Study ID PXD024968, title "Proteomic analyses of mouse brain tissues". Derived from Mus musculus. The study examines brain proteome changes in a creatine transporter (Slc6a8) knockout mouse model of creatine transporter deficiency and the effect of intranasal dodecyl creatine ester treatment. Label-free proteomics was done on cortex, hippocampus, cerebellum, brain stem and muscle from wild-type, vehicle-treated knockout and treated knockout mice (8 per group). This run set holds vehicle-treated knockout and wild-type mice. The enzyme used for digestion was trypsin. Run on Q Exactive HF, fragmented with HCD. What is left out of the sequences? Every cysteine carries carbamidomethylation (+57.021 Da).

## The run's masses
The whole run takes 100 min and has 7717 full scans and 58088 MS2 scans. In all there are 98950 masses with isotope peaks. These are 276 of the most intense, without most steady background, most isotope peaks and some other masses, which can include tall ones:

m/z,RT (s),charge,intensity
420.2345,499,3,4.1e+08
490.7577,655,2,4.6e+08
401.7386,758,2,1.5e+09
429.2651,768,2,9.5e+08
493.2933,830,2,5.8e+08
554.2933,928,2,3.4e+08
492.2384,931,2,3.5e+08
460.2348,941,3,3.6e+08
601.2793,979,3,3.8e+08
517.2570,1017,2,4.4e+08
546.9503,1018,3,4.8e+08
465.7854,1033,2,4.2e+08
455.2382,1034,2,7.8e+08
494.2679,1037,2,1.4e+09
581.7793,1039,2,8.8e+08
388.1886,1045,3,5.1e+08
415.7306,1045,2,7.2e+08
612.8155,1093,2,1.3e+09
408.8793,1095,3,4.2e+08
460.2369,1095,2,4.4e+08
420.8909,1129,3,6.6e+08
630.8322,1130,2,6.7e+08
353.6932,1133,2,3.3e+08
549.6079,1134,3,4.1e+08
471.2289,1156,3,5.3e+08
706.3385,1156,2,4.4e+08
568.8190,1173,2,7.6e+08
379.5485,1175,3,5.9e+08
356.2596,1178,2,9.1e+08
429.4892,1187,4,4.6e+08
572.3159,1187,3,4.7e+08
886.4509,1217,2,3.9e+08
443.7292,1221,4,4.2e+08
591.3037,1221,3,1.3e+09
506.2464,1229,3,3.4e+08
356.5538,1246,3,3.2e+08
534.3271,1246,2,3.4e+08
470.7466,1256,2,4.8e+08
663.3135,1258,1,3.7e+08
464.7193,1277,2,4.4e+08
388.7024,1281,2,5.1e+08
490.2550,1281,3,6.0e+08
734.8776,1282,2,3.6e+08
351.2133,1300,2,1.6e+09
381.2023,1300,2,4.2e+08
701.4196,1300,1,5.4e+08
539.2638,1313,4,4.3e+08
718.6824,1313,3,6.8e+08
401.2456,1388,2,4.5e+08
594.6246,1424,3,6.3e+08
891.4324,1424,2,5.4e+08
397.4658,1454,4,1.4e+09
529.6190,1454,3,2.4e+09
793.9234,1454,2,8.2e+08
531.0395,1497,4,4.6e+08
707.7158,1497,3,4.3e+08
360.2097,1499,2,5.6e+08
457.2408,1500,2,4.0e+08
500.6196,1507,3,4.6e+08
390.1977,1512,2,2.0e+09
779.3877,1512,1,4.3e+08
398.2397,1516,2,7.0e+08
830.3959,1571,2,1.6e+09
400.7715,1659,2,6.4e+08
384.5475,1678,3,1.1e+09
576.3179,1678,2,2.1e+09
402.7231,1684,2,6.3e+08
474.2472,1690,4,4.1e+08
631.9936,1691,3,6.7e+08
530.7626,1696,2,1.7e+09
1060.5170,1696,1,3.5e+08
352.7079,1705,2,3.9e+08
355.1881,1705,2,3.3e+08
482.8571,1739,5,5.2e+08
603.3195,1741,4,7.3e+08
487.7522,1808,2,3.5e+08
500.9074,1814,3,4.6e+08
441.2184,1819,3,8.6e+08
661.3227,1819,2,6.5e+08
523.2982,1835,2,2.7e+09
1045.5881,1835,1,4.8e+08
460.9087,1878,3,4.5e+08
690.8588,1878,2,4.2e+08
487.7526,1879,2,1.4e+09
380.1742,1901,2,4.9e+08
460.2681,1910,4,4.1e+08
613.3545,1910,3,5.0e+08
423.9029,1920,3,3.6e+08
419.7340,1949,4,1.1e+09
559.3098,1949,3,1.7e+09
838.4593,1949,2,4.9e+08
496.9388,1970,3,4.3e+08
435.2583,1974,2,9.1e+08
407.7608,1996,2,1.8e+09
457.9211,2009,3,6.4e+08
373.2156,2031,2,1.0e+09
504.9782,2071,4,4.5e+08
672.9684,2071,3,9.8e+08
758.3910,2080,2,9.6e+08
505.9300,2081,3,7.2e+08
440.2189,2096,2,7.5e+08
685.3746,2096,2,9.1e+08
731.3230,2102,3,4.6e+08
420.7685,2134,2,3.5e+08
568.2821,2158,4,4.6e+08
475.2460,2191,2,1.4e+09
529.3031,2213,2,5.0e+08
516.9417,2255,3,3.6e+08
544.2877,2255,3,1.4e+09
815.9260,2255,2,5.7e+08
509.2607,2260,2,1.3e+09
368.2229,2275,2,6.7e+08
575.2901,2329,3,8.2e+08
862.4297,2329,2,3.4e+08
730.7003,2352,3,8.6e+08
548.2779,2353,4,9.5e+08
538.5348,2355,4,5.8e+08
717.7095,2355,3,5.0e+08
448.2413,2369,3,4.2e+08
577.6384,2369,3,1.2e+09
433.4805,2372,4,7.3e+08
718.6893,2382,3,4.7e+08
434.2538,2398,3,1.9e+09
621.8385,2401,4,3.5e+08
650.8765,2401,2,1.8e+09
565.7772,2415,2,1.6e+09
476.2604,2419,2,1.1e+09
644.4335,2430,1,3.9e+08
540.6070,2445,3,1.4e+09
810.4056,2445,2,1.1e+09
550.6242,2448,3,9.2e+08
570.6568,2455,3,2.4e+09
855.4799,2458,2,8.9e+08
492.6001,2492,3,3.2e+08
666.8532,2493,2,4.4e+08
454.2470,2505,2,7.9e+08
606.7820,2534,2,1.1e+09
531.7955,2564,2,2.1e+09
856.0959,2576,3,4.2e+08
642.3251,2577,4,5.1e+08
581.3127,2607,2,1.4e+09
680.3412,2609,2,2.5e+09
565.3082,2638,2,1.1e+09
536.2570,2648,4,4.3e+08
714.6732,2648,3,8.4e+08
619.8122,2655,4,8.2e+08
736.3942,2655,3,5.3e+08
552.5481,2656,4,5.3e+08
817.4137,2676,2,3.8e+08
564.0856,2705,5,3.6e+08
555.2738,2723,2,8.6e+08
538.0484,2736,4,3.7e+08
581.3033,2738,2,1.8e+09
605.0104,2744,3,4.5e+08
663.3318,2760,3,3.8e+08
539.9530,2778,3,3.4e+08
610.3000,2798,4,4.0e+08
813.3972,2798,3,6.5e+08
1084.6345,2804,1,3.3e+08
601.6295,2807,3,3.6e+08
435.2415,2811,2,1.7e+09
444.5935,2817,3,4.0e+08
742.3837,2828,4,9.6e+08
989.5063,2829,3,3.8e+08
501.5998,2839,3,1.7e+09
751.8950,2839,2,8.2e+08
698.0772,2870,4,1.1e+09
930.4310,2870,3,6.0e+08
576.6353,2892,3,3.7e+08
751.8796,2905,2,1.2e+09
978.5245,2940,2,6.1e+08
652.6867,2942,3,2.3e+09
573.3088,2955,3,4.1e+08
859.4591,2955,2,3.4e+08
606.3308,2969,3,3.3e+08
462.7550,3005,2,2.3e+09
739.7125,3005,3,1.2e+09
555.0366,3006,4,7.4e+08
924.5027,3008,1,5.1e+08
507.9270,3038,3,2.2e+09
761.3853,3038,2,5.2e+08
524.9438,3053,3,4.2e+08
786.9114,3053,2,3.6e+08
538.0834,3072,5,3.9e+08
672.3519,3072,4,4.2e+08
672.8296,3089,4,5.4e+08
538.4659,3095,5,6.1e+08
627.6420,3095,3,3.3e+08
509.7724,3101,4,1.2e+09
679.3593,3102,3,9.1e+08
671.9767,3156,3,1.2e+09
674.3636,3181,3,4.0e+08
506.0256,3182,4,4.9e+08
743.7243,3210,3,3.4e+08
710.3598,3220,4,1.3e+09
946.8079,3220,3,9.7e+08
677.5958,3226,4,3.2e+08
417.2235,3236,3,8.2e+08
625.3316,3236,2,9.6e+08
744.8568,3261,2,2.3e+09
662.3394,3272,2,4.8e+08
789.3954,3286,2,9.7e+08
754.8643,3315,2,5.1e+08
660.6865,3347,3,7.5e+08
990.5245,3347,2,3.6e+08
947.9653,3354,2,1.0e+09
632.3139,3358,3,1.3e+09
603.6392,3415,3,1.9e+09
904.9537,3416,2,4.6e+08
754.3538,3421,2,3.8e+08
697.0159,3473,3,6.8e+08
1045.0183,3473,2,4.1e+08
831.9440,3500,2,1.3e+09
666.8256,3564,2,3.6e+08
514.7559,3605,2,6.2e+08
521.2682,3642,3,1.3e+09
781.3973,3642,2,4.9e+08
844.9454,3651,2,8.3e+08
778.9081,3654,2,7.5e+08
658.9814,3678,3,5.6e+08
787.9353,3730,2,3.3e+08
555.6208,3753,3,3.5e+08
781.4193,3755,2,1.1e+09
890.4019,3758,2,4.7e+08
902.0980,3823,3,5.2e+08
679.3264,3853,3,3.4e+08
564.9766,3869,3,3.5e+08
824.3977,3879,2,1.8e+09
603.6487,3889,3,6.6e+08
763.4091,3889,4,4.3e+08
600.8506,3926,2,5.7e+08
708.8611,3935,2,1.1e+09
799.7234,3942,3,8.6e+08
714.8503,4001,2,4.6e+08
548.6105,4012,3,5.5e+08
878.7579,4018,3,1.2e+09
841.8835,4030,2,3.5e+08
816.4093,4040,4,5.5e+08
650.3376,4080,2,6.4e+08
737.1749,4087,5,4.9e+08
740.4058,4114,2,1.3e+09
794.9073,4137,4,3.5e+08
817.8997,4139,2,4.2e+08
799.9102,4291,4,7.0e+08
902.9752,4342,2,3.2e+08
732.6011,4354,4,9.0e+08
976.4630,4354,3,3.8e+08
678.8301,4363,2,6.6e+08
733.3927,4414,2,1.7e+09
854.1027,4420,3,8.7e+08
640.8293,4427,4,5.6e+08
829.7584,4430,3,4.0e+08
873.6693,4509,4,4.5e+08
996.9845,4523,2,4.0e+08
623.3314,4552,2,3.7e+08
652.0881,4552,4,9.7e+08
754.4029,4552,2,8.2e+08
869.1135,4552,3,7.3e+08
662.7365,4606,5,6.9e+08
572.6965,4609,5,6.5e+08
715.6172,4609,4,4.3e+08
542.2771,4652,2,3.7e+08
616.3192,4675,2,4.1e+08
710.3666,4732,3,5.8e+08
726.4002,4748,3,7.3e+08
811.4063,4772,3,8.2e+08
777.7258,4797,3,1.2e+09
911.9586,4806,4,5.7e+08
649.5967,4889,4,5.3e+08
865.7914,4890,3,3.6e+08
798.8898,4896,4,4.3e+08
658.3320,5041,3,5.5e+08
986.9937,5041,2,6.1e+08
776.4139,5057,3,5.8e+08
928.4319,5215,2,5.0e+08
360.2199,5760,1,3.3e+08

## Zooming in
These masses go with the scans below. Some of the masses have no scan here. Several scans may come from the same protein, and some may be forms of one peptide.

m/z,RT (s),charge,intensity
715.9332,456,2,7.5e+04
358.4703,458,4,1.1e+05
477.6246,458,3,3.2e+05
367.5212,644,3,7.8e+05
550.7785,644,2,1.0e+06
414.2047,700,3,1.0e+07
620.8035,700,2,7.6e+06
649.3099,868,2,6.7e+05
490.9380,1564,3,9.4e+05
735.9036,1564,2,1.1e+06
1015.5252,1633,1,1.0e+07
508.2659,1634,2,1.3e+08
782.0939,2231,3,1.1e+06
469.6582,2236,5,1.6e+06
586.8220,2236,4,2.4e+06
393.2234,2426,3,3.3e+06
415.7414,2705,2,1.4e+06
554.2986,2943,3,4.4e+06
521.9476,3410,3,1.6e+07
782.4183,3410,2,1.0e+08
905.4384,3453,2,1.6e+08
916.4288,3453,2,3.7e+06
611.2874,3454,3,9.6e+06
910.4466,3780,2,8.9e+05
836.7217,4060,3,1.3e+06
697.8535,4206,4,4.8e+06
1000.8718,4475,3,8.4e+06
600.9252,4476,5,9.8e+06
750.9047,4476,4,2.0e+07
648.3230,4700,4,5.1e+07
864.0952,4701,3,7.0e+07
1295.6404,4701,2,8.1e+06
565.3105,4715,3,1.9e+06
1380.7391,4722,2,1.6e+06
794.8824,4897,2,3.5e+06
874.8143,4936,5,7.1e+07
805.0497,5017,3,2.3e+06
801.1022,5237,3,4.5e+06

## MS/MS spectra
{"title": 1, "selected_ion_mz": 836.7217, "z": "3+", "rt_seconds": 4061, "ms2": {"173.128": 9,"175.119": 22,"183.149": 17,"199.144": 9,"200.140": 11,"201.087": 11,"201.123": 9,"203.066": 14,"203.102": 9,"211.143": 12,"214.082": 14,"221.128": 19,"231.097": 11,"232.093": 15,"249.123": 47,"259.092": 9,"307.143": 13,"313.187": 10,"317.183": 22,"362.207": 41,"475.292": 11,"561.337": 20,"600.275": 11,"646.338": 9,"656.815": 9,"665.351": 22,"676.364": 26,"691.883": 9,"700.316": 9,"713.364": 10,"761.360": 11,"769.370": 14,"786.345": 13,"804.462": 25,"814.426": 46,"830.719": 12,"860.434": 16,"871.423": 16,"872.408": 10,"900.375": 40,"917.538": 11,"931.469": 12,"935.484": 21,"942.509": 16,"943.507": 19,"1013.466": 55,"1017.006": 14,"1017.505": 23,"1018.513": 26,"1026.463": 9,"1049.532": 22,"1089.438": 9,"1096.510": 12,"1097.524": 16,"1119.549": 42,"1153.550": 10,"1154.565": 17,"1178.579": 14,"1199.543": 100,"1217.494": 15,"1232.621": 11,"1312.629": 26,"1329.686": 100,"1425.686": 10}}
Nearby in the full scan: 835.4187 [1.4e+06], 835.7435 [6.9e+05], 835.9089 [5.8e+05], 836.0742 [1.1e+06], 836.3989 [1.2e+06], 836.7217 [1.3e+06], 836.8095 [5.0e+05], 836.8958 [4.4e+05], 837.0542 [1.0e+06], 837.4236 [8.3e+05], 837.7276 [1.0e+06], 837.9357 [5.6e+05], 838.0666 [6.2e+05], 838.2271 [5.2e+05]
What each peak is: y1 +R 175.119, y5 561.337, y6 +D 676.364, y7 +K 804.462, y8 +M 935.484, y9 +N 1049.532, y10 +E 1178.579, y11++ +I 646.338, y17++ 1017.006, y20++ +SGE 1153.550, y20+++ 769.370, b2 +SD 203.066, b10 1089.438, b11 +Q 1217.494, p-H2O+++ 830.719, y17++ isotope 1017.505
Candidate: SDSGEYELSVQIENMKDTATIR with a sodium ion in place of a proton (+21.982 Da) (unlocalised)
Estimated confidence: 90%

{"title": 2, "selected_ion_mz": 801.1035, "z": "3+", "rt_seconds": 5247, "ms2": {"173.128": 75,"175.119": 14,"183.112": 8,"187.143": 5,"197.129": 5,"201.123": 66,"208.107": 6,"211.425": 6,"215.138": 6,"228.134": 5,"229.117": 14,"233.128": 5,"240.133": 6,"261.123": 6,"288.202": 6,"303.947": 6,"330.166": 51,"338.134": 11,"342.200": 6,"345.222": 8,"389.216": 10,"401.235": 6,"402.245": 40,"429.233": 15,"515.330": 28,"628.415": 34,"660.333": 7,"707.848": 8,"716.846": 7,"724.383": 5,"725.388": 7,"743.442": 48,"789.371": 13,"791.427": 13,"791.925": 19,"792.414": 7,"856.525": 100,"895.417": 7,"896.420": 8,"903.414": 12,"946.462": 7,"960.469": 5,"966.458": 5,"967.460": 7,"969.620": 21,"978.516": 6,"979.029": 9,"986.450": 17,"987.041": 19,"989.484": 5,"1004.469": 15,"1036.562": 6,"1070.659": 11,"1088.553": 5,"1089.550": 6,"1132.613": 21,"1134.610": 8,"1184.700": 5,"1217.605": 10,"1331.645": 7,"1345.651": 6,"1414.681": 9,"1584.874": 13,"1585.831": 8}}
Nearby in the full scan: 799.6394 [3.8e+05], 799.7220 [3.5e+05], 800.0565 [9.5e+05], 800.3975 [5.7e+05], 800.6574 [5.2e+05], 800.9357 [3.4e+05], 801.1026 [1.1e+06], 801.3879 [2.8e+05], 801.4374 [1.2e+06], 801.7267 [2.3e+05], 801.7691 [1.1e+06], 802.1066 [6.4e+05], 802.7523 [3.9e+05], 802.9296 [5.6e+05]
What each peak is: y1 +R 175.119, y2 +L 288.202, y3 +G 345.222, y4 +G 402.245, y5 +L 515.330, y6 +I 628.415, y7 +D 743.442, y8 +L 856.525, y9 +I 969.620, y10 +T 1070.659, y11 +N 1184.700, y15 1584.874, y18++ +PYK 987.041, y19++ +V 1036.562, b2 +TV 201.123, b3 +E 330.166, b4 +V 429.233, b9 989.484, b10 +V 1088.553, b11 +E 1217.605, b12 +N 1331.645, b13++ +T 716.846, y18-NH3++ 978.516, b2-H2O 183.112, b13-H2O 1414.681, b13-H2O++ 707.848, a2 173.128, int(TI-CO) 187.143, int(VP) 197.129, int(TI) 215.138, int(LGG) 228.134, int(VE) 229.117, int(PY-CO) 233.128, int(PY) 261.123, int(ILD) 342.200, int(PYK) 389.216, int(PYKGDV) 660.333, b10 isotope 1089.550
Candidate: TVEVPYKGDVENTILDILGGLR
Estimated confidence: 99%

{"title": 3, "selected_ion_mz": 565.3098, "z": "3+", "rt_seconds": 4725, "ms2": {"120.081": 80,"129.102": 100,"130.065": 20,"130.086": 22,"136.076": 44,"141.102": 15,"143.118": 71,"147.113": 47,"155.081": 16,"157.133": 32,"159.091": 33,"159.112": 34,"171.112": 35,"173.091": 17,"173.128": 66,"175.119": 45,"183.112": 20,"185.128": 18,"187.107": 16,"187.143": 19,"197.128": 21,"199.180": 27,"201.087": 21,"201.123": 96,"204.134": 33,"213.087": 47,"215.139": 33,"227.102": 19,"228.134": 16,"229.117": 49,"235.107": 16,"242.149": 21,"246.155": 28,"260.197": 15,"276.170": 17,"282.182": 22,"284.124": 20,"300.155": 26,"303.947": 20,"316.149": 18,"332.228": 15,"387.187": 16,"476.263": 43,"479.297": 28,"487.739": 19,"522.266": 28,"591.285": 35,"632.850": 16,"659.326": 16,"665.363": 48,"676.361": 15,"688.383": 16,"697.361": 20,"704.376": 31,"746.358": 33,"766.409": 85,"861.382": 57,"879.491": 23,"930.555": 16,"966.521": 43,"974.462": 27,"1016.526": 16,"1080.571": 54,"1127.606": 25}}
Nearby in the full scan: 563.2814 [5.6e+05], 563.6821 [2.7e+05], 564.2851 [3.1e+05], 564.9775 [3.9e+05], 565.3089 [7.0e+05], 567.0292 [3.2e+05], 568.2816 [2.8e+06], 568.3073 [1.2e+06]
What each peak is: y1 +K 147.113, y2 +G 204.134, y3 +K 332.228, y4 +F 479.297, y6 +GE 665.363, y7 +T 766.409, y8 +L 879.491, y9 +S 966.521, y10 +N 1080.571, y12++ +AL 632.850, y13++ +E 697.361, b2 +LS 201.123, y1-H2O 129.102, y1-NH3 130.086, y2-NH3 187.107, b2-H2O 183.112, b3-H2O 282.182, a2 173.128, int(VEA) 300.155, int(SVE) 316.149, int(SVEA) 387.187, imm F 120.081
Candidate: LSVEALNSLTGEFKGK as its M+1 isotope
Estimated confidence: 90%

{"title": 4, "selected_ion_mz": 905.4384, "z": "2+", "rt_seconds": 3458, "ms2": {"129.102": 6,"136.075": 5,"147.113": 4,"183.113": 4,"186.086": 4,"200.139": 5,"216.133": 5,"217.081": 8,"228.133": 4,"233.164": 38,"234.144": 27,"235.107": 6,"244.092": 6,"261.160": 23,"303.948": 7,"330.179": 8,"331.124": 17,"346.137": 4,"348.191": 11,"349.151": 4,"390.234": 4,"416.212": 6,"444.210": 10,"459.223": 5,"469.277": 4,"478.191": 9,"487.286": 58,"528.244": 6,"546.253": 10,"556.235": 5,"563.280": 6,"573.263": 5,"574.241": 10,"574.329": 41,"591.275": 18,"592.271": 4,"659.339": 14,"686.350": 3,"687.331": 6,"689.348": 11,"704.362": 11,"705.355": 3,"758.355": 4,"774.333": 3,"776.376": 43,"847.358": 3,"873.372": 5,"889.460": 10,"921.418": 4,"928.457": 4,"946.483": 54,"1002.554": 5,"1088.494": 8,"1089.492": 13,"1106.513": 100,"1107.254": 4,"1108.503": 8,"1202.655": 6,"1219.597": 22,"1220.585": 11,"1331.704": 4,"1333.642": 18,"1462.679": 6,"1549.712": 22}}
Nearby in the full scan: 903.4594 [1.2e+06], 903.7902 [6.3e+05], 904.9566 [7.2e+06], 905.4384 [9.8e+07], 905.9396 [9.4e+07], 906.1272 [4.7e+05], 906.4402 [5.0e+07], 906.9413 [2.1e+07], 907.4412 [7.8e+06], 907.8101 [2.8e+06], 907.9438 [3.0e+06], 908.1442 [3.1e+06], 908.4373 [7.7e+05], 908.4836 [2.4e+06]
What each peak is: y1 +K 147.113, y2 +S 234.144, y4 +GV 390.234, y5 +P 487.286, y7 +DS 689.348, y8 +S 776.376, y9 +L 889.460, y10 +G 946.483, y11 +C 1106.513, y12 +I 1219.597, y13 +N 1333.642, y14 +E 1462.679, y15 +S 1549.712, b2 +IF 261.160, b3 +S 348.191, b5 +EN 591.275, b6 +I 704.362, b8 +CG 921.418, y1-H2O 129.102, y2-H2O 216.133, y5-H2O 469.277, y11-H2O 1088.494, y11-NH3 1089.492, b3-H2O 330.179, b4-H2O 459.223, b5-H2O 573.263, b6-H2O 686.350, b6-NH3 687.331, b7-NH3 847.358, a2 233.164, a5 563.280, int(NI-CO) 200.139, int(SE) 217.081, int(NI) 228.133, int(FS) 235.107, int(EN) 244.092, int(SEN) 331.124, int(SENI) 444.210, int(FSEN) 478.191
Candidate: IFSENICGLSDSPGVSK
Estimated confidence: 99%

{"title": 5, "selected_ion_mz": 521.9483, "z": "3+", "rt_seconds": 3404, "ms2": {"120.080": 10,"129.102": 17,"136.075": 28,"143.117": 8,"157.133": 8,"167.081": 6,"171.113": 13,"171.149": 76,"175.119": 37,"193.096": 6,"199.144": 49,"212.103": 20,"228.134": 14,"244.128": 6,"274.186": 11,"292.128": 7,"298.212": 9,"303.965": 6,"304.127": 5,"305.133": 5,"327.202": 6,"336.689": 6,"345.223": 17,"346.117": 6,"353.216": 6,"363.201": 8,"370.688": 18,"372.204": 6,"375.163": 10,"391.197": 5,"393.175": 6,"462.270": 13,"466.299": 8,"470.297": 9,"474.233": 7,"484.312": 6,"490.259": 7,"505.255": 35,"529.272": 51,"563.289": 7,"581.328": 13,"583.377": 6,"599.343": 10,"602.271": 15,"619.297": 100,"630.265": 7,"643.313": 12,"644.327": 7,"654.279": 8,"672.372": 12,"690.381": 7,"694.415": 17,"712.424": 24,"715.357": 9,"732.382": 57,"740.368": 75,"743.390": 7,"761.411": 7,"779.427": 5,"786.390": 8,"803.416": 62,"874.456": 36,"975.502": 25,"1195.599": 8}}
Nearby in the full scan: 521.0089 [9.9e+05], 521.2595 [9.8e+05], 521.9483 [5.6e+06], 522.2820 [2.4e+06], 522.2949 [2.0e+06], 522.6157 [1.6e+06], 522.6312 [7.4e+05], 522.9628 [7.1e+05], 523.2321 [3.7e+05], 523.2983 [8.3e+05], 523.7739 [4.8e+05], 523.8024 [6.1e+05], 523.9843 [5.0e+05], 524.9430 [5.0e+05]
What each peak is: y1 +R 175.119, y2 +V 274.186, y3 +A 345.223, y4 +C 505.255, y5 +N 619.297, y6 +L 732.382, y7 +A 803.416, y8 +A 874.456, y9 +T 975.502, b2 +VV 199.144, b3 +V 298.212, b7 690.381, b8 +A 761.411, y5-NH3 602.271, y6-NH3 715.357, y7-NH3 786.390, b7-H2O 672.372, a2 171.149, int(VA-CO) 143.117, int(VA) 171.113, int(LN) 228.134, int(TAA) 244.128, int(AGY) 292.128, int(VVAG) 327.202, int(NCA) 346.117, int(VAGY) 391.197, int(AGYT) 393.175, imm Y 136.075
Candidate: VVVAGYTAALNCAVR
Estimated confidence: 99%
Further peaks fit a co-eluting peptide: ELKIDIIPNPQER [z=3] - b4 484.312, y4 529.272, b5 599.343, y5 643.313, b6 712.424, y6 740.368

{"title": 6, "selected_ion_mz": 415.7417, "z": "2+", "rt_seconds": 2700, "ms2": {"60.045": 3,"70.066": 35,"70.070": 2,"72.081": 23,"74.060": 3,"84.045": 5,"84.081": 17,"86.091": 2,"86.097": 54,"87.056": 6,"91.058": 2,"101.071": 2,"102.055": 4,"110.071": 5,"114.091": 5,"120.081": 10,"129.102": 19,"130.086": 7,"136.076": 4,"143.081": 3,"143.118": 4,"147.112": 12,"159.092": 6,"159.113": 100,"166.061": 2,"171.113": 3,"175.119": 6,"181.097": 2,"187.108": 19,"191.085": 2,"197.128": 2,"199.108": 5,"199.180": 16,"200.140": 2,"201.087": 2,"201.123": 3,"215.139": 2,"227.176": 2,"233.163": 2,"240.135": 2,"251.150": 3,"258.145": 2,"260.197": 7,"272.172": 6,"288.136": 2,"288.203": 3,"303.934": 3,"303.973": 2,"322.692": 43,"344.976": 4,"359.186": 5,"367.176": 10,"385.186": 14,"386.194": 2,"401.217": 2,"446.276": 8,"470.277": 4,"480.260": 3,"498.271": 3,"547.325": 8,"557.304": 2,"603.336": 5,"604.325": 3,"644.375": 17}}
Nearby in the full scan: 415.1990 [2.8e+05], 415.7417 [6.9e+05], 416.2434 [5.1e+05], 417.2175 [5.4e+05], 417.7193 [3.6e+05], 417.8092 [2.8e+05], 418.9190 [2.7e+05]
What each peak is: y1 +K 147.112, y2 +L 260.197, y3 +W 446.276, y4 +T 547.325, y5 +P 644.375, y5++ 322.692, b2 +SV 187.108, y1-H2O 129.102, y1-NH3 130.086, a1 60.045, a2 159.113, int(PT-CO) 171.113, int(PT-H2O) 181.097, int(VP) 197.128, int(PT) 199.108, int(TW) 288.136, int(PTW-H2O) 367.176, int(PTW) 385.186, int(TWL) 401.217, int(PTWL) 498.271, imm P 70.066, imm V 72.081, imm T 74.060, imm K-NH3 84.081, imm L/I 86.097, imm W 159.092
Candidate: SVPTWLK
Estimated confidence: 80%
Runners-up: none of these (confidence 20%)

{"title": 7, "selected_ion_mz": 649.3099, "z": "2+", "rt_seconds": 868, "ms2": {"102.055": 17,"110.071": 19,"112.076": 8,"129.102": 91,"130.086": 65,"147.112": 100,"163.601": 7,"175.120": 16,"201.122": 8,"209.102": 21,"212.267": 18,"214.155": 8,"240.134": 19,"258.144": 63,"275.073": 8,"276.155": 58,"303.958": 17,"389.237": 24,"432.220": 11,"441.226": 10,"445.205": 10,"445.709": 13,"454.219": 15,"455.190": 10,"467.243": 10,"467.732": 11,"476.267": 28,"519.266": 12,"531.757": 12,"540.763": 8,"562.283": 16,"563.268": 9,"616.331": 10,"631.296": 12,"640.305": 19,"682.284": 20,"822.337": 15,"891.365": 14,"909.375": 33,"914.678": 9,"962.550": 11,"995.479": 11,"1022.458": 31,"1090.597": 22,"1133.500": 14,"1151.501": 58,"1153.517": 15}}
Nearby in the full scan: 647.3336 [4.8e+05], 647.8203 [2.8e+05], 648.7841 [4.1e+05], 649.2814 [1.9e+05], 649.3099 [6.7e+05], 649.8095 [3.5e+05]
What each peak is: -
Candidate: unassigned

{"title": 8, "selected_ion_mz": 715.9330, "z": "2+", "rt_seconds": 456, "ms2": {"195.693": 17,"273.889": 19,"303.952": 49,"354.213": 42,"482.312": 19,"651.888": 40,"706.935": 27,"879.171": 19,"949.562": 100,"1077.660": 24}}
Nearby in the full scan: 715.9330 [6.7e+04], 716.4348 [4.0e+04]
What each peak is: y8 949.562, y9 +K 1077.660, y11++ +PQ 651.888, b3 +KPQ 354.213, b4 +K 482.312, p-H2O++ 706.935
Candidate: KPQKPIPRPQNK
Estimated confidence: 90%

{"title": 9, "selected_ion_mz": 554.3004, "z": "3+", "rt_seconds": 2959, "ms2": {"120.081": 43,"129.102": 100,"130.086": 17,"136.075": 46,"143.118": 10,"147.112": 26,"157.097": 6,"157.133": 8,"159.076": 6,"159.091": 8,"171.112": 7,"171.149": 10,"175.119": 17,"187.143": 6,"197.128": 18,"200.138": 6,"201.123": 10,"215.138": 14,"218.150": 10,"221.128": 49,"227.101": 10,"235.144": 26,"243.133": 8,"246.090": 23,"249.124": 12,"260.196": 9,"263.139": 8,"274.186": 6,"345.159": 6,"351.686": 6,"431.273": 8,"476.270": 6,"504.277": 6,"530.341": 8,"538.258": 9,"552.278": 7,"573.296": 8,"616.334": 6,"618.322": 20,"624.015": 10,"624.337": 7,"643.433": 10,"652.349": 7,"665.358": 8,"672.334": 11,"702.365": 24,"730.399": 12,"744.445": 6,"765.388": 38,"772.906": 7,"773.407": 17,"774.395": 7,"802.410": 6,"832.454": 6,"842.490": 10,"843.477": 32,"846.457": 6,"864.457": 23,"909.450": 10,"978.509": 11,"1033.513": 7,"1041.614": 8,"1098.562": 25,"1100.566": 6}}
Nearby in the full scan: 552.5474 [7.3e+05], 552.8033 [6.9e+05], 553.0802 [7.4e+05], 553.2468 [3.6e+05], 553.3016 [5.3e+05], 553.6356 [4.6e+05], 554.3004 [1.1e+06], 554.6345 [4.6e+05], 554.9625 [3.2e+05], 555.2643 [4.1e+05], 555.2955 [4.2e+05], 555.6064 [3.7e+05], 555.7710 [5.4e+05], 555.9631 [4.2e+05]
What each peak is: y1 +K 147.112, y4 +LSE 476.270, y6 +PE 702.365, y6++ 351.686, y7 +A 773.407, y10 +PEV 1098.562, b2 +TF 249.124, y1-H2O 129.102, y1-NH3 130.086, a2 221.128, imm F 120.081
Candidate: TFAIKPEVAPELSEK as its M+2 isotope
Estimated confidence: 70%
Runners-up: none of these (confidence 30%)

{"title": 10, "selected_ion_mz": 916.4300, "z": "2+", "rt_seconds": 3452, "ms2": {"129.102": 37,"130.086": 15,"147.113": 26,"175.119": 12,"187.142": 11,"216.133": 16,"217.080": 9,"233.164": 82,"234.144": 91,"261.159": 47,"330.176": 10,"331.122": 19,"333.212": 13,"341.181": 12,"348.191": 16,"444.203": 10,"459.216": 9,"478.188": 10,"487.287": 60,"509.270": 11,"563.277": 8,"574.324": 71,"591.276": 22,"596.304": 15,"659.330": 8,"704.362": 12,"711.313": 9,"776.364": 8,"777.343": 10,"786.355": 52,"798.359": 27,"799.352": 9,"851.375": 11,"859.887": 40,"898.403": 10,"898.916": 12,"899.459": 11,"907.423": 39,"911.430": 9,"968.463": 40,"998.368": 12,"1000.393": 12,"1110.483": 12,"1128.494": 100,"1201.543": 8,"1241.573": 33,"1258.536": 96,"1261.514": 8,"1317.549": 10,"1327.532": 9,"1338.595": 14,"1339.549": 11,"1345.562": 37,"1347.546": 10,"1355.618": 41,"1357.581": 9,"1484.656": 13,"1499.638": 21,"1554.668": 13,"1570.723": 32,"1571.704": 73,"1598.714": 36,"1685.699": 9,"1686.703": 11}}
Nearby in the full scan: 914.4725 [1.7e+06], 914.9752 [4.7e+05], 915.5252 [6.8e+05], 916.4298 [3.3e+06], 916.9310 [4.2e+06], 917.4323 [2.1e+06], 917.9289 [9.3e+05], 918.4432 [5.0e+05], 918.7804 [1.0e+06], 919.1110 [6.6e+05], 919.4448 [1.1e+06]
What each peak is: -
Candidate: no peptide assigned

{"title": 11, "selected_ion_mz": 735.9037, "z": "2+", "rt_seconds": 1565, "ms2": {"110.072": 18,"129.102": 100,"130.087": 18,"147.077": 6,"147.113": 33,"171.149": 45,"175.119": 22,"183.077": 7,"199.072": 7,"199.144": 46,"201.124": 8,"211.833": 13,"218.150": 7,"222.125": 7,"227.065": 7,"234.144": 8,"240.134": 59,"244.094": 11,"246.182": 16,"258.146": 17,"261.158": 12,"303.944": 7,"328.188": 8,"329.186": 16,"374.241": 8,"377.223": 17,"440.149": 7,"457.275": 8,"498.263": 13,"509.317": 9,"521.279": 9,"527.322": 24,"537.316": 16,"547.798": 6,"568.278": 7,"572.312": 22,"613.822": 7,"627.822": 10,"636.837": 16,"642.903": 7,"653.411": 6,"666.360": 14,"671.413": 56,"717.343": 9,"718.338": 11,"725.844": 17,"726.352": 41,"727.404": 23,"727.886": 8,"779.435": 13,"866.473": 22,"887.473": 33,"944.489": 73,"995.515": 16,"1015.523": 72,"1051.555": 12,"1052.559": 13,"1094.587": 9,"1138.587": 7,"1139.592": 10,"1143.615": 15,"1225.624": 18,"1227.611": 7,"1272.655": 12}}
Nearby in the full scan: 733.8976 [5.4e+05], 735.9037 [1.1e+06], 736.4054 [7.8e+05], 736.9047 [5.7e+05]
What each peak is: y1 +K 147.113, y2 +V 246.182, y3 +M 377.223, y8 887.473, y9 +G 944.489, y10 +A 1015.523, y11 +K 1143.615, y11++ 572.312, y12 +E 1272.655, y12++ 636.837, b2 +VV 199.144, b3 +E 328.188, b5 +KA 527.322, b10 995.515, b10++ 498.263, b11 +V 1094.587, b11++ 547.798, b12 +M 1225.624, y1-H2O 129.102, y1-NH3 130.087, y12-H2O++ 627.822, b5-H2O 509.317, a2 171.149, int(EK-H2O) 240.134, int(EK) 258.146
Candidate: VVEKAGPAENVMVK
Estimated confidence: 99%
Further peaks fit a co-eluting peptide: QDSSGQSLESFKR [z=2] - y1 175.119, b2 244.094, y4 537.316, y5 666.360, y7 866.473, y9 1051.555, y10 1138.587

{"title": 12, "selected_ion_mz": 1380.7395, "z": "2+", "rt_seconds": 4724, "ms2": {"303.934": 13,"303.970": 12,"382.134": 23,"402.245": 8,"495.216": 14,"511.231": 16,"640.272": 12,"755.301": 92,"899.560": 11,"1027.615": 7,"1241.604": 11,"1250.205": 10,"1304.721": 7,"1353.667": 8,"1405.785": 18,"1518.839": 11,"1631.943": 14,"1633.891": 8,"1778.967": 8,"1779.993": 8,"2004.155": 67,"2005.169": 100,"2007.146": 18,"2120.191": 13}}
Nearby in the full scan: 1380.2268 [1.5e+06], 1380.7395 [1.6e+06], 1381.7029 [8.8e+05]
What each peak is: y3 +NIR 402.245, y8 899.560, y9 +Q 1027.615, y11 +NY 1304.721, y12 +T 1405.785, y13 +I 1518.839, y14 +L 1631.943, y17 +PKF 2004.155, b4 511.231, b5 +E 640.272, b6 +D 755.301, b11 1353.667, int(HED) 382.134, int(IHED) 495.216, y17 isotope 2005.169
Candidate: MEIHEDPKFLITNYQGILTLNIR as its M+2 isotope
Estimated confidence: 90%

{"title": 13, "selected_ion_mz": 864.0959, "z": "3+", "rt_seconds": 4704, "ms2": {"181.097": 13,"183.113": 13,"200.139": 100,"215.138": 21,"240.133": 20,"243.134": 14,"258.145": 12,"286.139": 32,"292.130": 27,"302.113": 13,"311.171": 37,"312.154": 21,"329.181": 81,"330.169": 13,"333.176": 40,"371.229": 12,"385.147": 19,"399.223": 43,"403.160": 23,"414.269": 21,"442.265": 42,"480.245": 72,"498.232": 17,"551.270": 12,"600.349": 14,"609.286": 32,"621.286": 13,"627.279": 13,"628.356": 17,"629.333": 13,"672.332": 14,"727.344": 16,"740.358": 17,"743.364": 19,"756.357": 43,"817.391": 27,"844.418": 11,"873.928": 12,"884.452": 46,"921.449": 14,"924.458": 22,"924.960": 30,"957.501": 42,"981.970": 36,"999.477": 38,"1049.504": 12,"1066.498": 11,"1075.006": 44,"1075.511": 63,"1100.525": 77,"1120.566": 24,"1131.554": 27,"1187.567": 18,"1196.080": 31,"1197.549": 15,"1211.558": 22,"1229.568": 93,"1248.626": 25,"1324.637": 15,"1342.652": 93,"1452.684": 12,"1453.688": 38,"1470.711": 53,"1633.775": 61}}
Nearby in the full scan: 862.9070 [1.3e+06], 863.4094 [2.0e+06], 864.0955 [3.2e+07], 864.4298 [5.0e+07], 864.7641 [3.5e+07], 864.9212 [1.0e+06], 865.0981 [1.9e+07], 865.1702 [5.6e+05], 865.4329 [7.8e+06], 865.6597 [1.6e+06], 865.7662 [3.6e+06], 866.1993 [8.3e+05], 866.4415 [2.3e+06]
What each peak is: y3 +GEK 333.176, y4 +F 480.245, y5 +E 609.286, y6 +F 756.357, y7 +K 884.452, y8 +D 999.477, y9 +T 1100.525, y10 +E 1229.568, y11 +L 1342.652, y12 +Q 1470.711, y13 +Y 1633.775, y13++ 817.391, y14++ +L 873.928, y15++ +T 924.458, y16++ +D 981.970, y17++ +W 1075.006, y18++ +L 1131.554, y19++ +E 1196.080, b2 +AK 200.139, b3 +E 329.181, b4 +L 442.265, b6 +WD 743.364, b7 +T 844.418, b8 +L 957.501, b9 +Y 1120.566, b10 +Q 1248.626, y2-H2O 258.145, y10-H2O 1211.558, y11-H2O 1324.637, y12-NH3 1453.688, y12-NH3++ 727.344, y17-NH3++ 1066.498, y19-NH3++ 1187.567, b2-NH3 183.113, b3-H2O 311.171, b3-NH3 312.154, a4 414.269, int(TL) 215.138, int(EL) 243.134, int(YQ) 292.130, int(WD) 302.113, int(KEL) 371.229, int(WDT-H2O) 385.147, int(WDT) 403.160, y15++ isotope 924.960, y17++ isotope 1075.511
Candidate: AKELWDTLYQLETDKFEFGEK
Estimated confidence: 99%

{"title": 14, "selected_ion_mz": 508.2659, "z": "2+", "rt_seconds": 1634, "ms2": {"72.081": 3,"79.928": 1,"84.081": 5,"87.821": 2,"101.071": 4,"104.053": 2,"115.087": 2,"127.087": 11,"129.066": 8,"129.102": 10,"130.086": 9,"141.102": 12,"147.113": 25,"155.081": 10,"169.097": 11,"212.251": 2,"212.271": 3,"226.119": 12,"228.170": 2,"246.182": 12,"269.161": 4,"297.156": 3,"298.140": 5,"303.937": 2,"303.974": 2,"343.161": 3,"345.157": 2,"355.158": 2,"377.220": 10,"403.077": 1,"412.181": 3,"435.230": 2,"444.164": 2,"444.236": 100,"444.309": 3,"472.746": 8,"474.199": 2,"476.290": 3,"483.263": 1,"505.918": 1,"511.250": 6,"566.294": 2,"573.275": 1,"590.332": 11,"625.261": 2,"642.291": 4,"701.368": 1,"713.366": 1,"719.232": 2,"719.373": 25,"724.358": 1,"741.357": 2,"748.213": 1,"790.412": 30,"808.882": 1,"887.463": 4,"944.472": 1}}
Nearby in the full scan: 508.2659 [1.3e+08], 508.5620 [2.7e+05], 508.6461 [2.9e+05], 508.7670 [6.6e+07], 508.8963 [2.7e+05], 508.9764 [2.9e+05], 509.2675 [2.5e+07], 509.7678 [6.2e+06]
Compared with scan 11, this peptide measures about 455.28 Da lighter. Shared peaks include that scan's y1, y2, y3 and y8.
What each peak is: y1 +K 147.113, y2 +V 246.182, y3 +M 377.220, y4 +V 476.290, y5 +N 590.332, y6 +E 719.373, y7 +A 790.412, y8 +P 887.463, y8++ 444.236, y9++ +G 472.746, b2 +AG 129.066, b3 +P 226.119, b4 +A 297.156, y1-H2O 129.102, y1-NH3 130.086, y2-H2O 228.170, y6-H2O 701.368, y8-H2O++ 435.230, a2 101.071, a4 269.161, int(GP-CO) 127.087, int(PA-CO) 141.102, int(GP) 155.081, int(PA) 169.097, int(PAE) 298.140, int(ENV) 343.161, int(NVM) 345.157, int(GPAE) 355.158, int(PAEN) 412.181, int(ENVM) 474.199, int(PAENV) 511.250, int(PAENVM) 642.291, imm V 72.081, imm K-NH3 84.081, imm M 104.053
Candidate: AGPAENVMVK
Estimated confidence: 99%

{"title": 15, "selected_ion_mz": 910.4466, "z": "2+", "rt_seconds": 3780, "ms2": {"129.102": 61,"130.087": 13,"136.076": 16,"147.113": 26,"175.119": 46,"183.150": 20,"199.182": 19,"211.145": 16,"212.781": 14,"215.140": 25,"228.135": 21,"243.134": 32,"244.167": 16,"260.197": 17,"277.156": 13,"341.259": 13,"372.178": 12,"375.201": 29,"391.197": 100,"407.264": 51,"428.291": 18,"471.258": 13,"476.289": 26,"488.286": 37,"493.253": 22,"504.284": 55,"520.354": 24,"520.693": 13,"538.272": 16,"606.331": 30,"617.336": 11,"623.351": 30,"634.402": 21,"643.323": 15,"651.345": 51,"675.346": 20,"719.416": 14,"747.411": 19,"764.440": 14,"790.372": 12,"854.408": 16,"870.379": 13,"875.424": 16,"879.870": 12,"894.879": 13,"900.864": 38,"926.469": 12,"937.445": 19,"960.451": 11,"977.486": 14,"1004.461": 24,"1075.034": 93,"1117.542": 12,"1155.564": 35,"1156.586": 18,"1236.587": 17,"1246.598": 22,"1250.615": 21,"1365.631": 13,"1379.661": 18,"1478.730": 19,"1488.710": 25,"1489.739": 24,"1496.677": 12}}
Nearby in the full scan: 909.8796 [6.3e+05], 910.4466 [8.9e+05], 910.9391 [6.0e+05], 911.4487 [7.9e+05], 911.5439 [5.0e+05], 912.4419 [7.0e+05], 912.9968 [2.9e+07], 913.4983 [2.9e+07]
What each peak is: y1 +K 147.113, y5 617.336, y8 +QMT 977.486, y10 +CV 1236.587, y11 +E 1365.631, y12 +M 1496.677, b2 +LP 211.145, y1-H2O 129.102, y1-NH3 130.087, y4-H2O 471.258, y8-NH3 960.451, a2 183.150
Candidate: LPLMECVQMTQDVQK
Estimated confidence: 85%
Runners-up: none of these (confidence 15%)

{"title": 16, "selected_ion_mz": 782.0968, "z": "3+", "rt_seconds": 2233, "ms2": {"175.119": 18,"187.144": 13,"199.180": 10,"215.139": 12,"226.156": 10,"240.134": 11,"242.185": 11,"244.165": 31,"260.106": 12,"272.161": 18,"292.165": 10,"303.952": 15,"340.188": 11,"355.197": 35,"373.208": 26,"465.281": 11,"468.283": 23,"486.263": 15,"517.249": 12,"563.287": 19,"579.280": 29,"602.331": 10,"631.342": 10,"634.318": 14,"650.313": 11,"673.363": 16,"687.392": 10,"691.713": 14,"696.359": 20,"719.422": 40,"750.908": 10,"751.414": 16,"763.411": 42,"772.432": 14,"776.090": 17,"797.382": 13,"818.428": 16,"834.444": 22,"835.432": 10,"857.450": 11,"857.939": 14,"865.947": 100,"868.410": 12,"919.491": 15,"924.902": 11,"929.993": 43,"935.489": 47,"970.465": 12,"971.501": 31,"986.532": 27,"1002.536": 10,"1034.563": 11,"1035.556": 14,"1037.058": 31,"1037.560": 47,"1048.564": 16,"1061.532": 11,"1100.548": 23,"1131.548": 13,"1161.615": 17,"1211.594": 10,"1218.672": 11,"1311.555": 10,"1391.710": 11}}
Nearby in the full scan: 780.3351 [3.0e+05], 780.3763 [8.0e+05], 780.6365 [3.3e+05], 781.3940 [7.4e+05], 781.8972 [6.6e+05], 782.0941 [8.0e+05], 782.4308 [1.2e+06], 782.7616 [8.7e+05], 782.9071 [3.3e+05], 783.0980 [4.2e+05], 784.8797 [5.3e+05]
What each peak is: y2 +PK 244.165, y6 719.422, y7 +D 834.444, y8 +H 971.501, y8++ 486.263, y9 +E 1100.548, y11 +YK 1391.710, y11++ 696.359, y14++ +PLE 865.947, y15++ +K 929.993, y16++ +L 986.532, y17++ +T 1037.058, y17+++ 691.713, b3 +TGI 272.161, b4 +T 373.208, b12++ 687.392, y2-H2O 226.156, y10-NH3 1211.594, y14-NH3++ 857.450, b4-H2O 355.197, b5-H2O 468.283, p-H2O+++ 776.090, int(IT-CO) 187.144, int(IT) 215.139, int(LK) 242.185, int(YK) 292.165, int(PLE) 340.188, int(PLEYK) 631.342, y17++ isotope 1037.560
Candidate: TGITLKPLEYKEHDFRTAPK
Estimated confidence: 99%
Further peaks fit a co-eluting peptide: MQKEITALAPSTM[+15.9949]K [z=2] - b2 260.106, y5 579.280, y6 650.313, y9 935.489, y10 1048.564

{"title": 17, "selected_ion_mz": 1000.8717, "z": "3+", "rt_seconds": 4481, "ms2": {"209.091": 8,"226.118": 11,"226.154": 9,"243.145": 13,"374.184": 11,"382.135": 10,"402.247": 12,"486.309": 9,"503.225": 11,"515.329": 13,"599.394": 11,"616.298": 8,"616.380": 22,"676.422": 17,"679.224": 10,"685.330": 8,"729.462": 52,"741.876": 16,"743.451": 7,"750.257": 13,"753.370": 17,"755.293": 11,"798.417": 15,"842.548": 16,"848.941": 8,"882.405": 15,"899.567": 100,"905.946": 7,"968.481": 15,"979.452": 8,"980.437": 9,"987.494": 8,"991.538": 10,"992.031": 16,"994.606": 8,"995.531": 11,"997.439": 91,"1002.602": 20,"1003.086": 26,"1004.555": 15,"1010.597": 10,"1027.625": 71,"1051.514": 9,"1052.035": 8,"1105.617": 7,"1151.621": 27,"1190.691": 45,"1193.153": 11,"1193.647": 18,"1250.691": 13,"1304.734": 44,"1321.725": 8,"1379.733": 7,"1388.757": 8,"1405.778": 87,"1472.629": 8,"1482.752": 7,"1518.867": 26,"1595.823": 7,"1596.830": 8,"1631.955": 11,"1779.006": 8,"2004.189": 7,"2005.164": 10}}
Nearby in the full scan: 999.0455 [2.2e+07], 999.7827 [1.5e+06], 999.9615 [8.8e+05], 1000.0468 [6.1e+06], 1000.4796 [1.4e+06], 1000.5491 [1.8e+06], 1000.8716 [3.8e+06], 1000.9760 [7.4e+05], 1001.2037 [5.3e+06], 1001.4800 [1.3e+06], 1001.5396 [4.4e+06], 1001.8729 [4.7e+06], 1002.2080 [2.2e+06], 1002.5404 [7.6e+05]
What each peak is: y3 +NIR 402.247, y4 +L 515.329, y5 +T 616.380, y6 +L 729.462, y7 +I 842.548, y8 +G 899.567, y9 +Q 1027.625, y10 +Y 1190.691, y11 +N 1304.734, y12 +T 1405.778, y13 +I 1518.867, y14 +L 1631.955, y15 +F 1779.006, y17 +PK 2004.189, y20++ +HED 1193.153, y23++ +MEI 1379.733, b2 +NK 243.145, b3 +M 374.184, b4 +E 503.225, b6 +IH 753.370, b7 +E 882.405, b8 +D 997.439, b11++ +PKF 685.330, b12 +L 1482.752, b12++ 741.876, b13 +I 1595.823, b13++ 798.417, b14++ +T 848.941, b16++ +NY 987.494, b17++ +Q 1051.514, y9-NH3 1010.597, y12-NH3 1388.757, b2-NH3 226.118, int(PK) 226.154, int(HED) 382.135, int(PKFL) 486.309, int(PKFLI) 599.394, y20++ isotope 1193.647, b13 isotope 1596.830
Candidate: NKMEIHEDPKFLITNYQGILTLNIR
Estimated confidence: 99%

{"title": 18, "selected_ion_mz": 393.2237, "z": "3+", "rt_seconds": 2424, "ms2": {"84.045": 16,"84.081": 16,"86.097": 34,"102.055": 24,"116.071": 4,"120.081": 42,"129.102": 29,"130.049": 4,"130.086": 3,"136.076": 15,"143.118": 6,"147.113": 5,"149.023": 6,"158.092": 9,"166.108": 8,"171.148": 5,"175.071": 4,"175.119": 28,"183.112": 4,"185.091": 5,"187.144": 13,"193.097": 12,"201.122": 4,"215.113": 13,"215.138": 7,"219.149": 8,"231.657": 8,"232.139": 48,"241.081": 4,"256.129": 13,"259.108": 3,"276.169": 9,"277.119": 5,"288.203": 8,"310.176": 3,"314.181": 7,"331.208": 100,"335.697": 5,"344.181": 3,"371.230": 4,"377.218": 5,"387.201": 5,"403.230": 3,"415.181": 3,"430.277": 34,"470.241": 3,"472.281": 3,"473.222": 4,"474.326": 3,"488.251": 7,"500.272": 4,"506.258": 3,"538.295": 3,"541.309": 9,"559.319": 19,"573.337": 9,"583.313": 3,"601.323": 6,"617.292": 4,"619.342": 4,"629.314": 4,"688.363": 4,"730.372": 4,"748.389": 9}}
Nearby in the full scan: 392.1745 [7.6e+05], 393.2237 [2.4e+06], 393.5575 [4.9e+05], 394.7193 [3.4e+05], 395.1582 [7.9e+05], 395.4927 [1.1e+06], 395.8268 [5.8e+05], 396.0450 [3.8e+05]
What each peak is: y1 +R 175.119, y2 +G 232.139, y3 +V 331.208, y3++ 166.108, y4 +V 430.277, y5 +E 559.319, y6 +E 688.363, b2 +FK 276.169, b3 +T 377.218, b5 +IE 619.342, b5++ 310.176, b6 +E 748.389, y1-NH3 158.092, y2-NH3 215.113, y3-NH3 314.181, y5-H2O 541.309, b6-H2O 730.372, int(TI-CO) 187.144, int(TI) 215.138, int(TIE) 344.181, int(TIEE) 473.222, imm E-H2O 84.045, imm K-NH3 84.081, imm L/I 86.097, imm E 102.055, imm F 120.081
Candidate: FKTIEEVVGR
Estimated confidence: 98%

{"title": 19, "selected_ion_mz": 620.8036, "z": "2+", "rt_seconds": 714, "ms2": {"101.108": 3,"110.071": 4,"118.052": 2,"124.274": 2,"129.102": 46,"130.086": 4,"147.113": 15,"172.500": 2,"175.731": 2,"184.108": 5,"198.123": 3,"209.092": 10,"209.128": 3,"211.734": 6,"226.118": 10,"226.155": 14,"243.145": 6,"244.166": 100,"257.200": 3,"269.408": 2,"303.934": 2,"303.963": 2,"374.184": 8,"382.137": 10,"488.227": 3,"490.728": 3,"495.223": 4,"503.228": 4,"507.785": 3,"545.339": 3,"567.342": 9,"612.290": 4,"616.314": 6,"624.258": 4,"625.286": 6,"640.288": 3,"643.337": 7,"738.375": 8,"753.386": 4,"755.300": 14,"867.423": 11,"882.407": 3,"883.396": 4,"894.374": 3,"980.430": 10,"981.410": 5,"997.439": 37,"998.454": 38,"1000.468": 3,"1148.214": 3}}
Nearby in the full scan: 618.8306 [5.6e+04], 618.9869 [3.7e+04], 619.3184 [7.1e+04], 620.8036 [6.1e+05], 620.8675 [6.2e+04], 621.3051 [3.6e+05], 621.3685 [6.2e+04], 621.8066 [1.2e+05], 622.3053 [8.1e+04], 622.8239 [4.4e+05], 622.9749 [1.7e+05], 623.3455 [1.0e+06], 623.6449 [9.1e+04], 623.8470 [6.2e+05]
Relative to scan 17, the neutral mass is about 1760.00 Da lighter. The peaks in common include scan 17's b2, b3, b4, b7 and b8.
What each peak is: y1 +K 147.113, y2 +P 244.166, y4 +ED 488.227, y5 +H 625.286, y6 +I 738.375, y7 +E 867.423, y8 +M 998.454, b2 +NK 243.145, b3 +M 374.184, b4 +E 503.228, b5 +I 616.314, b7 +HE 882.407, b8 +D 997.439, y1-H2O 129.102, y1-NH3 130.086, y2-H2O 226.155, y8-H2O++ 490.728, b2-NH3 226.118, b8-NH3 980.430, p-NH3++ 612.290, int(HED) 382.137, int(IHED) 495.223, imm K 101.108, imm H 110.071
Candidate: NKMEIHEDPK
Estimated confidence: 99%

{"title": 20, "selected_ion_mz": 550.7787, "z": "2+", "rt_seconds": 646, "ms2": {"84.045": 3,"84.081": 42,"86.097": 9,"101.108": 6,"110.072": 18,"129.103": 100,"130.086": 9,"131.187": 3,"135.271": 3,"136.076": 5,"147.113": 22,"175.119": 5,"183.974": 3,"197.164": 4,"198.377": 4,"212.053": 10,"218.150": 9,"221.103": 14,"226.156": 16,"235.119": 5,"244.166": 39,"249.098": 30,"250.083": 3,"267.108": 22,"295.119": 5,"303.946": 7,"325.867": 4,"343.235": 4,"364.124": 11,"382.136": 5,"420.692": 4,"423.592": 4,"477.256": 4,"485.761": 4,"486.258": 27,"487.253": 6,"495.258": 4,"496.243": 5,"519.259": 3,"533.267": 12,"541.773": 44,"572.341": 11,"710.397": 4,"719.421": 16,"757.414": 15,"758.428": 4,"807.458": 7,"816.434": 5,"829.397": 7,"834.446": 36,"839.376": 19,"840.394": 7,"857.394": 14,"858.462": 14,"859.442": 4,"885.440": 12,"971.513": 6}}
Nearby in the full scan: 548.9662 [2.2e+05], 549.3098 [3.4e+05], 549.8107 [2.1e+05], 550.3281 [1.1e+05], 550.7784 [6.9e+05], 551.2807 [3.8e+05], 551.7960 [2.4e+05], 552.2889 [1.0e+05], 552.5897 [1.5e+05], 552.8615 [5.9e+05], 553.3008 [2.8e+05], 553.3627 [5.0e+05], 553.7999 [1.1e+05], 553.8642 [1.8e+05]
Relative to scan 16, the neutral mass is about 1243.73 Da lighter. Recurring here: scan 16's y2, y6, y7, y8 and y8++.
What each peak is: y1 +K 147.113, y2 +P 244.166, y6 719.421, y7 +D 834.446, y8 +H 971.513, y8++ 486.258, b2 +EH 267.108, b3 +D 382.136, b7 857.394, y1-H2O 129.103, y1-NH3 130.086, y2-H2O 226.156, y7-H2O 816.434, y8-H2O++ 477.256, b2-H2O 249.098, b3-H2O 364.124, b7-H2O 839.376, b7-NH3++ 420.692, a7 829.397, p-H2O++ 541.773, imm E-H2O 84.045, imm K-NH3 84.081, imm K 101.108, imm H 110.072
Candidate: EHDFRTAPK
Estimated confidence: 99%

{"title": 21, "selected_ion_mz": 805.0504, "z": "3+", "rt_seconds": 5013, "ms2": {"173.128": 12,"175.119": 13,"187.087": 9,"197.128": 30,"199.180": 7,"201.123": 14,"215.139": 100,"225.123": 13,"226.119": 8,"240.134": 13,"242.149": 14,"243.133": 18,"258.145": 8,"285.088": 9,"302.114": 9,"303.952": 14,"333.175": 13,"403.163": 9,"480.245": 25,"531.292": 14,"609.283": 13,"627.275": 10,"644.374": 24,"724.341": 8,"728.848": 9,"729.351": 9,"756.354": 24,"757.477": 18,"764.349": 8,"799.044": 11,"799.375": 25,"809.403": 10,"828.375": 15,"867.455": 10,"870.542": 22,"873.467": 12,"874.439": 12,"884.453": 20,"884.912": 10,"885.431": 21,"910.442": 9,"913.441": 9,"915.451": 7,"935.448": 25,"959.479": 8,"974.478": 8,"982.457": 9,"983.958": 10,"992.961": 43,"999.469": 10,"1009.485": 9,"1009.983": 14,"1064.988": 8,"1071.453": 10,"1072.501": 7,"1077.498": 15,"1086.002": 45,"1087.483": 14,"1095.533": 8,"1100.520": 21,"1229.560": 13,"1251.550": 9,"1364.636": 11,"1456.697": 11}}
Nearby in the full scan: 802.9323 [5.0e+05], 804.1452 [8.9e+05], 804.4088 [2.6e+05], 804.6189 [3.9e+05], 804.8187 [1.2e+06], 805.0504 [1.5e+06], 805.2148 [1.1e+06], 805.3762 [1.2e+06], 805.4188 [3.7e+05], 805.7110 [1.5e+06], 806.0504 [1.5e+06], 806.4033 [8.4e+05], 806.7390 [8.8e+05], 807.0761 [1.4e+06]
Relative to scan 13, the neutral mass is about 177.14 Da lighter. The peaks in common include that scan's y3, y4, y5, y6, y7, y8 and y9.
What each peak is: y3 +GEK 333.175, y4 +F 480.245, y5 +E 609.283, y6 +F 756.354, y7 +K 884.453, y8 +D 999.469, y9 +T 1100.520, y10 +E[+21.9819] 1251.550, y11 +L 1364.636, y13++ +YQ 828.375, y14++ +L 884.912, y15++ +T 935.448, y16++ +D 992.961, y17++ +W 1086.002, b2 +EL 243.133, y2-H2O 258.145, y8-NH3 982.457, y16-H2O++ 983.958, y17-NH3++ 1077.498, b2-H2O 225.123, b5-H2O 627.275, a2 215.139, p-H2O+++ 799.044, p-NH3+++ 799.375, int(QL) 242.149, int(WD) 302.114, int(WDT) 403.163
Candidate: ELWDTLYQLETDKFEFGEK with a sodium ion in place of a proton (+21.982 Da); the site is not settled
Estimated confidence: 90%

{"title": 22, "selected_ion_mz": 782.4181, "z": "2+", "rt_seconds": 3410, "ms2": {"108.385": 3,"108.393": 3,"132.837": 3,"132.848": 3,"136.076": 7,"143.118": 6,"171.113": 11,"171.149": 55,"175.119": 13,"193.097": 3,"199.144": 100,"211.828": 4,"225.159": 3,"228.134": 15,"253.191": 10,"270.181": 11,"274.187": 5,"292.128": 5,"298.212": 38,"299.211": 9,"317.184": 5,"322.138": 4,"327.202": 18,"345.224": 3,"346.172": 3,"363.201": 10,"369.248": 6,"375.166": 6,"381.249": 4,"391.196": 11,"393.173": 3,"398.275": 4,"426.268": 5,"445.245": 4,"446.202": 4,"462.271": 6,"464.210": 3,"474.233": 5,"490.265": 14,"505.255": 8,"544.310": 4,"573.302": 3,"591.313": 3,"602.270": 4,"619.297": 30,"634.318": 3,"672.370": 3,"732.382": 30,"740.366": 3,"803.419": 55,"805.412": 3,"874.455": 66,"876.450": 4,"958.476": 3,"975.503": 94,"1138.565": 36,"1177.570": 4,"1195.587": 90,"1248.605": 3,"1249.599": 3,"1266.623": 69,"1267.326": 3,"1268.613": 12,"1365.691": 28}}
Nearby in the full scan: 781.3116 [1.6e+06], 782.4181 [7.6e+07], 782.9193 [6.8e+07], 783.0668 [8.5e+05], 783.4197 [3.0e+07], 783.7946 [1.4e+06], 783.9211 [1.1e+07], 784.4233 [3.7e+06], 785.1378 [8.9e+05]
The same neutral mass as scan 5, in a different charge state and at about the same time. Shared peaks include that scan's y2, y3, y4, y5, y6, y7, y8 and y9.
What each peak is: y1 +R 175.119, y2 +V 274.187, y3 +A 345.224, y4 +C 505.255, y5 +N 619.297, y6 +L 732.382, y7 +A 803.419, y8 +A 874.455, y9 +T 975.503, y10 +Y 1138.565, y11 +G 1195.587, y12 +A 1266.623, y13 +V 1365.691, b2 +VV 199.144, b3 +V 298.212, b4 +A 369.248, b5 +G 426.268, y5-NH3 602.270, y9-NH3 958.476, y11-H2O 1177.570, y12-H2O 1248.605, y12-NH3 1249.599, b7-H2O 672.370, a2 171.149, a5 398.275, int(VA-CO) 143.118, int(VA) 171.113, int(LN) 228.134, int(VVA) 270.181, int(AGY) 292.128, int(GYT) 322.138, int(VVAG) 327.202, int(VAGY) 391.196, int(AGYT) 393.173, imm Y 136.076
Candidate: VVVAGYTAALNCAVR
Estimated confidence: 99%

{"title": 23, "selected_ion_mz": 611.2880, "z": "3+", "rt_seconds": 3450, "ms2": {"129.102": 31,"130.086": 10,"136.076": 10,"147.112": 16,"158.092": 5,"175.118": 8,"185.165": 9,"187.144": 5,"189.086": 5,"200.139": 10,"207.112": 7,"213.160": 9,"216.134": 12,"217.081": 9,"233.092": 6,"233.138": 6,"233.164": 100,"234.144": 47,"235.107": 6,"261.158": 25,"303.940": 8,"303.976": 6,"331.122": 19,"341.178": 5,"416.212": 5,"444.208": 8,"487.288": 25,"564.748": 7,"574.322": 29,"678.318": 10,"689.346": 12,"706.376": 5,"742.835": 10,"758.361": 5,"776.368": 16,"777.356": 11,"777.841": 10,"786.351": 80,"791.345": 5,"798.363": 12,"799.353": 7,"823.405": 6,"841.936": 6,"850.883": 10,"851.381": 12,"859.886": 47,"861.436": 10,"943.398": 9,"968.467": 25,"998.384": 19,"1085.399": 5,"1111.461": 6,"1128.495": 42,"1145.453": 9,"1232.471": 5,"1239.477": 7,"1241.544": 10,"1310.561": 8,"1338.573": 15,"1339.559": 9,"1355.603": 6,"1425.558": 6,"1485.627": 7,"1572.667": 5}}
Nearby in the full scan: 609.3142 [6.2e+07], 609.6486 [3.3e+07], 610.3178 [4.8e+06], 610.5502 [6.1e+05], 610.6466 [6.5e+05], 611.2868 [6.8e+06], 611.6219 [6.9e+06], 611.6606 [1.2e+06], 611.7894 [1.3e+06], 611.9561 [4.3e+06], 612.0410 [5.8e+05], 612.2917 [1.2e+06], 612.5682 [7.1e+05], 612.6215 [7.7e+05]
What each peak is: -
Candidate: no confident match

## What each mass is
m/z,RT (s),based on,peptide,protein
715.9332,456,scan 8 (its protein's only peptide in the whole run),KPQKPIPRPQNK,Scn4a (rests on one peptide)
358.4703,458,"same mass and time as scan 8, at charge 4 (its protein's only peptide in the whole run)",KPQKPIPRPQNK,Scn4a (rests on one peptide)
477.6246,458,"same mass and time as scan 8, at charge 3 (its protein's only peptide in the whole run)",KPQKPIPRPQNK,Scn4a (rests on one peptide)
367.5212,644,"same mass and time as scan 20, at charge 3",EHDFRTAPK,Mybpc2
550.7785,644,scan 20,EHDFRTAPK,Mybpc2
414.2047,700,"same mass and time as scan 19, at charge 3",NKMEIHEDPK,Mybpc2
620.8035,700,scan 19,NKMEIHEDPK,Mybpc2
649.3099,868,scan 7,unassigned,-
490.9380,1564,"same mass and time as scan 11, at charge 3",VVEKAGPAENVMVK,Mybpc2
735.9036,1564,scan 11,VVEKAGPAENVMVK,Mybpc2
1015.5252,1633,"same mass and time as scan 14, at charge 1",AGPAENVMVK,Mybpc2
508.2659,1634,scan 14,AGPAENVMVK,Mybpc2
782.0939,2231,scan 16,TGITLKPLEYKEHDFRTAPK,Mybpc2
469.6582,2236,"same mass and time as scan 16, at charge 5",TGITLKPLEYKEHDFRTAPK,Mybpc2
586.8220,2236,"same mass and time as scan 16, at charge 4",TGITLKPLEYKEHDFRTAPK,Mybpc2
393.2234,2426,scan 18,FKTIEEVVGR,Aldh2
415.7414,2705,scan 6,SVPTWLK (uncertain),"Rps13, if the peptide is right"
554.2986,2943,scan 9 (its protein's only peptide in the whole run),TFAIKPEVAPELSEK as its M+2 isotope (uncertain),"Fbxo40, if the peptide is right (rests on one peptide)"
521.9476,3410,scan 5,VVVAGYTAALNCAVR,Mybpc2
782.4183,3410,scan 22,VVVAGYTAALNCAVR,Mybpc2
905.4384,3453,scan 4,IFSENICGLSDSPGVSK,Mybpc2
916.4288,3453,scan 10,unassigned,-
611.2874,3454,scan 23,unassigned,-
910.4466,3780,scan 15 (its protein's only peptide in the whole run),LPLMECVQMTQDVQK,Pfkp (rests on one peptide)
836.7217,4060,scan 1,SDSGEYELSVQIENMKDTATIR + a sodium ion in place of a proton (+21.982 Da) (site open),Mybpc2
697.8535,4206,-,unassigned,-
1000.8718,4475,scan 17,NKMEIHEDPKFLITNYQGILTLNIR,Mybpc2
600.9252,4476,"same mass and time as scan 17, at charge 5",NKMEIHEDPKFLITNYQGILTLNIR,Mybpc2
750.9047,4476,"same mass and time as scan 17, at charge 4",NKMEIHEDPKFLITNYQGILTLNIR,Mybpc2
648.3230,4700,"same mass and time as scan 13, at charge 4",AKELWDTLYQLETDKFEFGEK,Tnnt3
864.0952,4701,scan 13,AKELWDTLYQLETDKFEFGEK,Tnnt3
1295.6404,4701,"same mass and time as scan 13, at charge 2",AKELWDTLYQLETDKFEFGEK,Tnnt3
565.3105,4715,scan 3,LSVEALNSLTGEFKGK as its M+1 isotope,Ckm
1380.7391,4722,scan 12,MEIHEDPKFLITNYQGILTLNIR as its M+2 isotope,Mybpc2
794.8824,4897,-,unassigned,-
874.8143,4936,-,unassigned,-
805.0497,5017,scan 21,"ELWDTLYQLETDKFEFGEK, carrying a sodium ion in place of a proton (+21.982 Da) at an undetermined site",Tnnt3
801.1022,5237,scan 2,TVEVPYKGDVENTILDILGGLR,Gmpr

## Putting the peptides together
- Scans 1, 4, 5, 11, 12, 14, 16, 17, 19, 20 and 22: 10 peptides of Myosin-binding protein C, fast-type (Mybpc2, Q5XKE0). These scans cover residues 900-921, 924-937, 1001-1017, 1025-1044, 1053-1067 and 1079-1103 of its 1136 residues.
- Scans 13 and 21: 2 peptides of Troponin T, fast skeletal muscle (Tnnt3, Q9QZ47). These scans cover residues 214-234 of its 272 residues.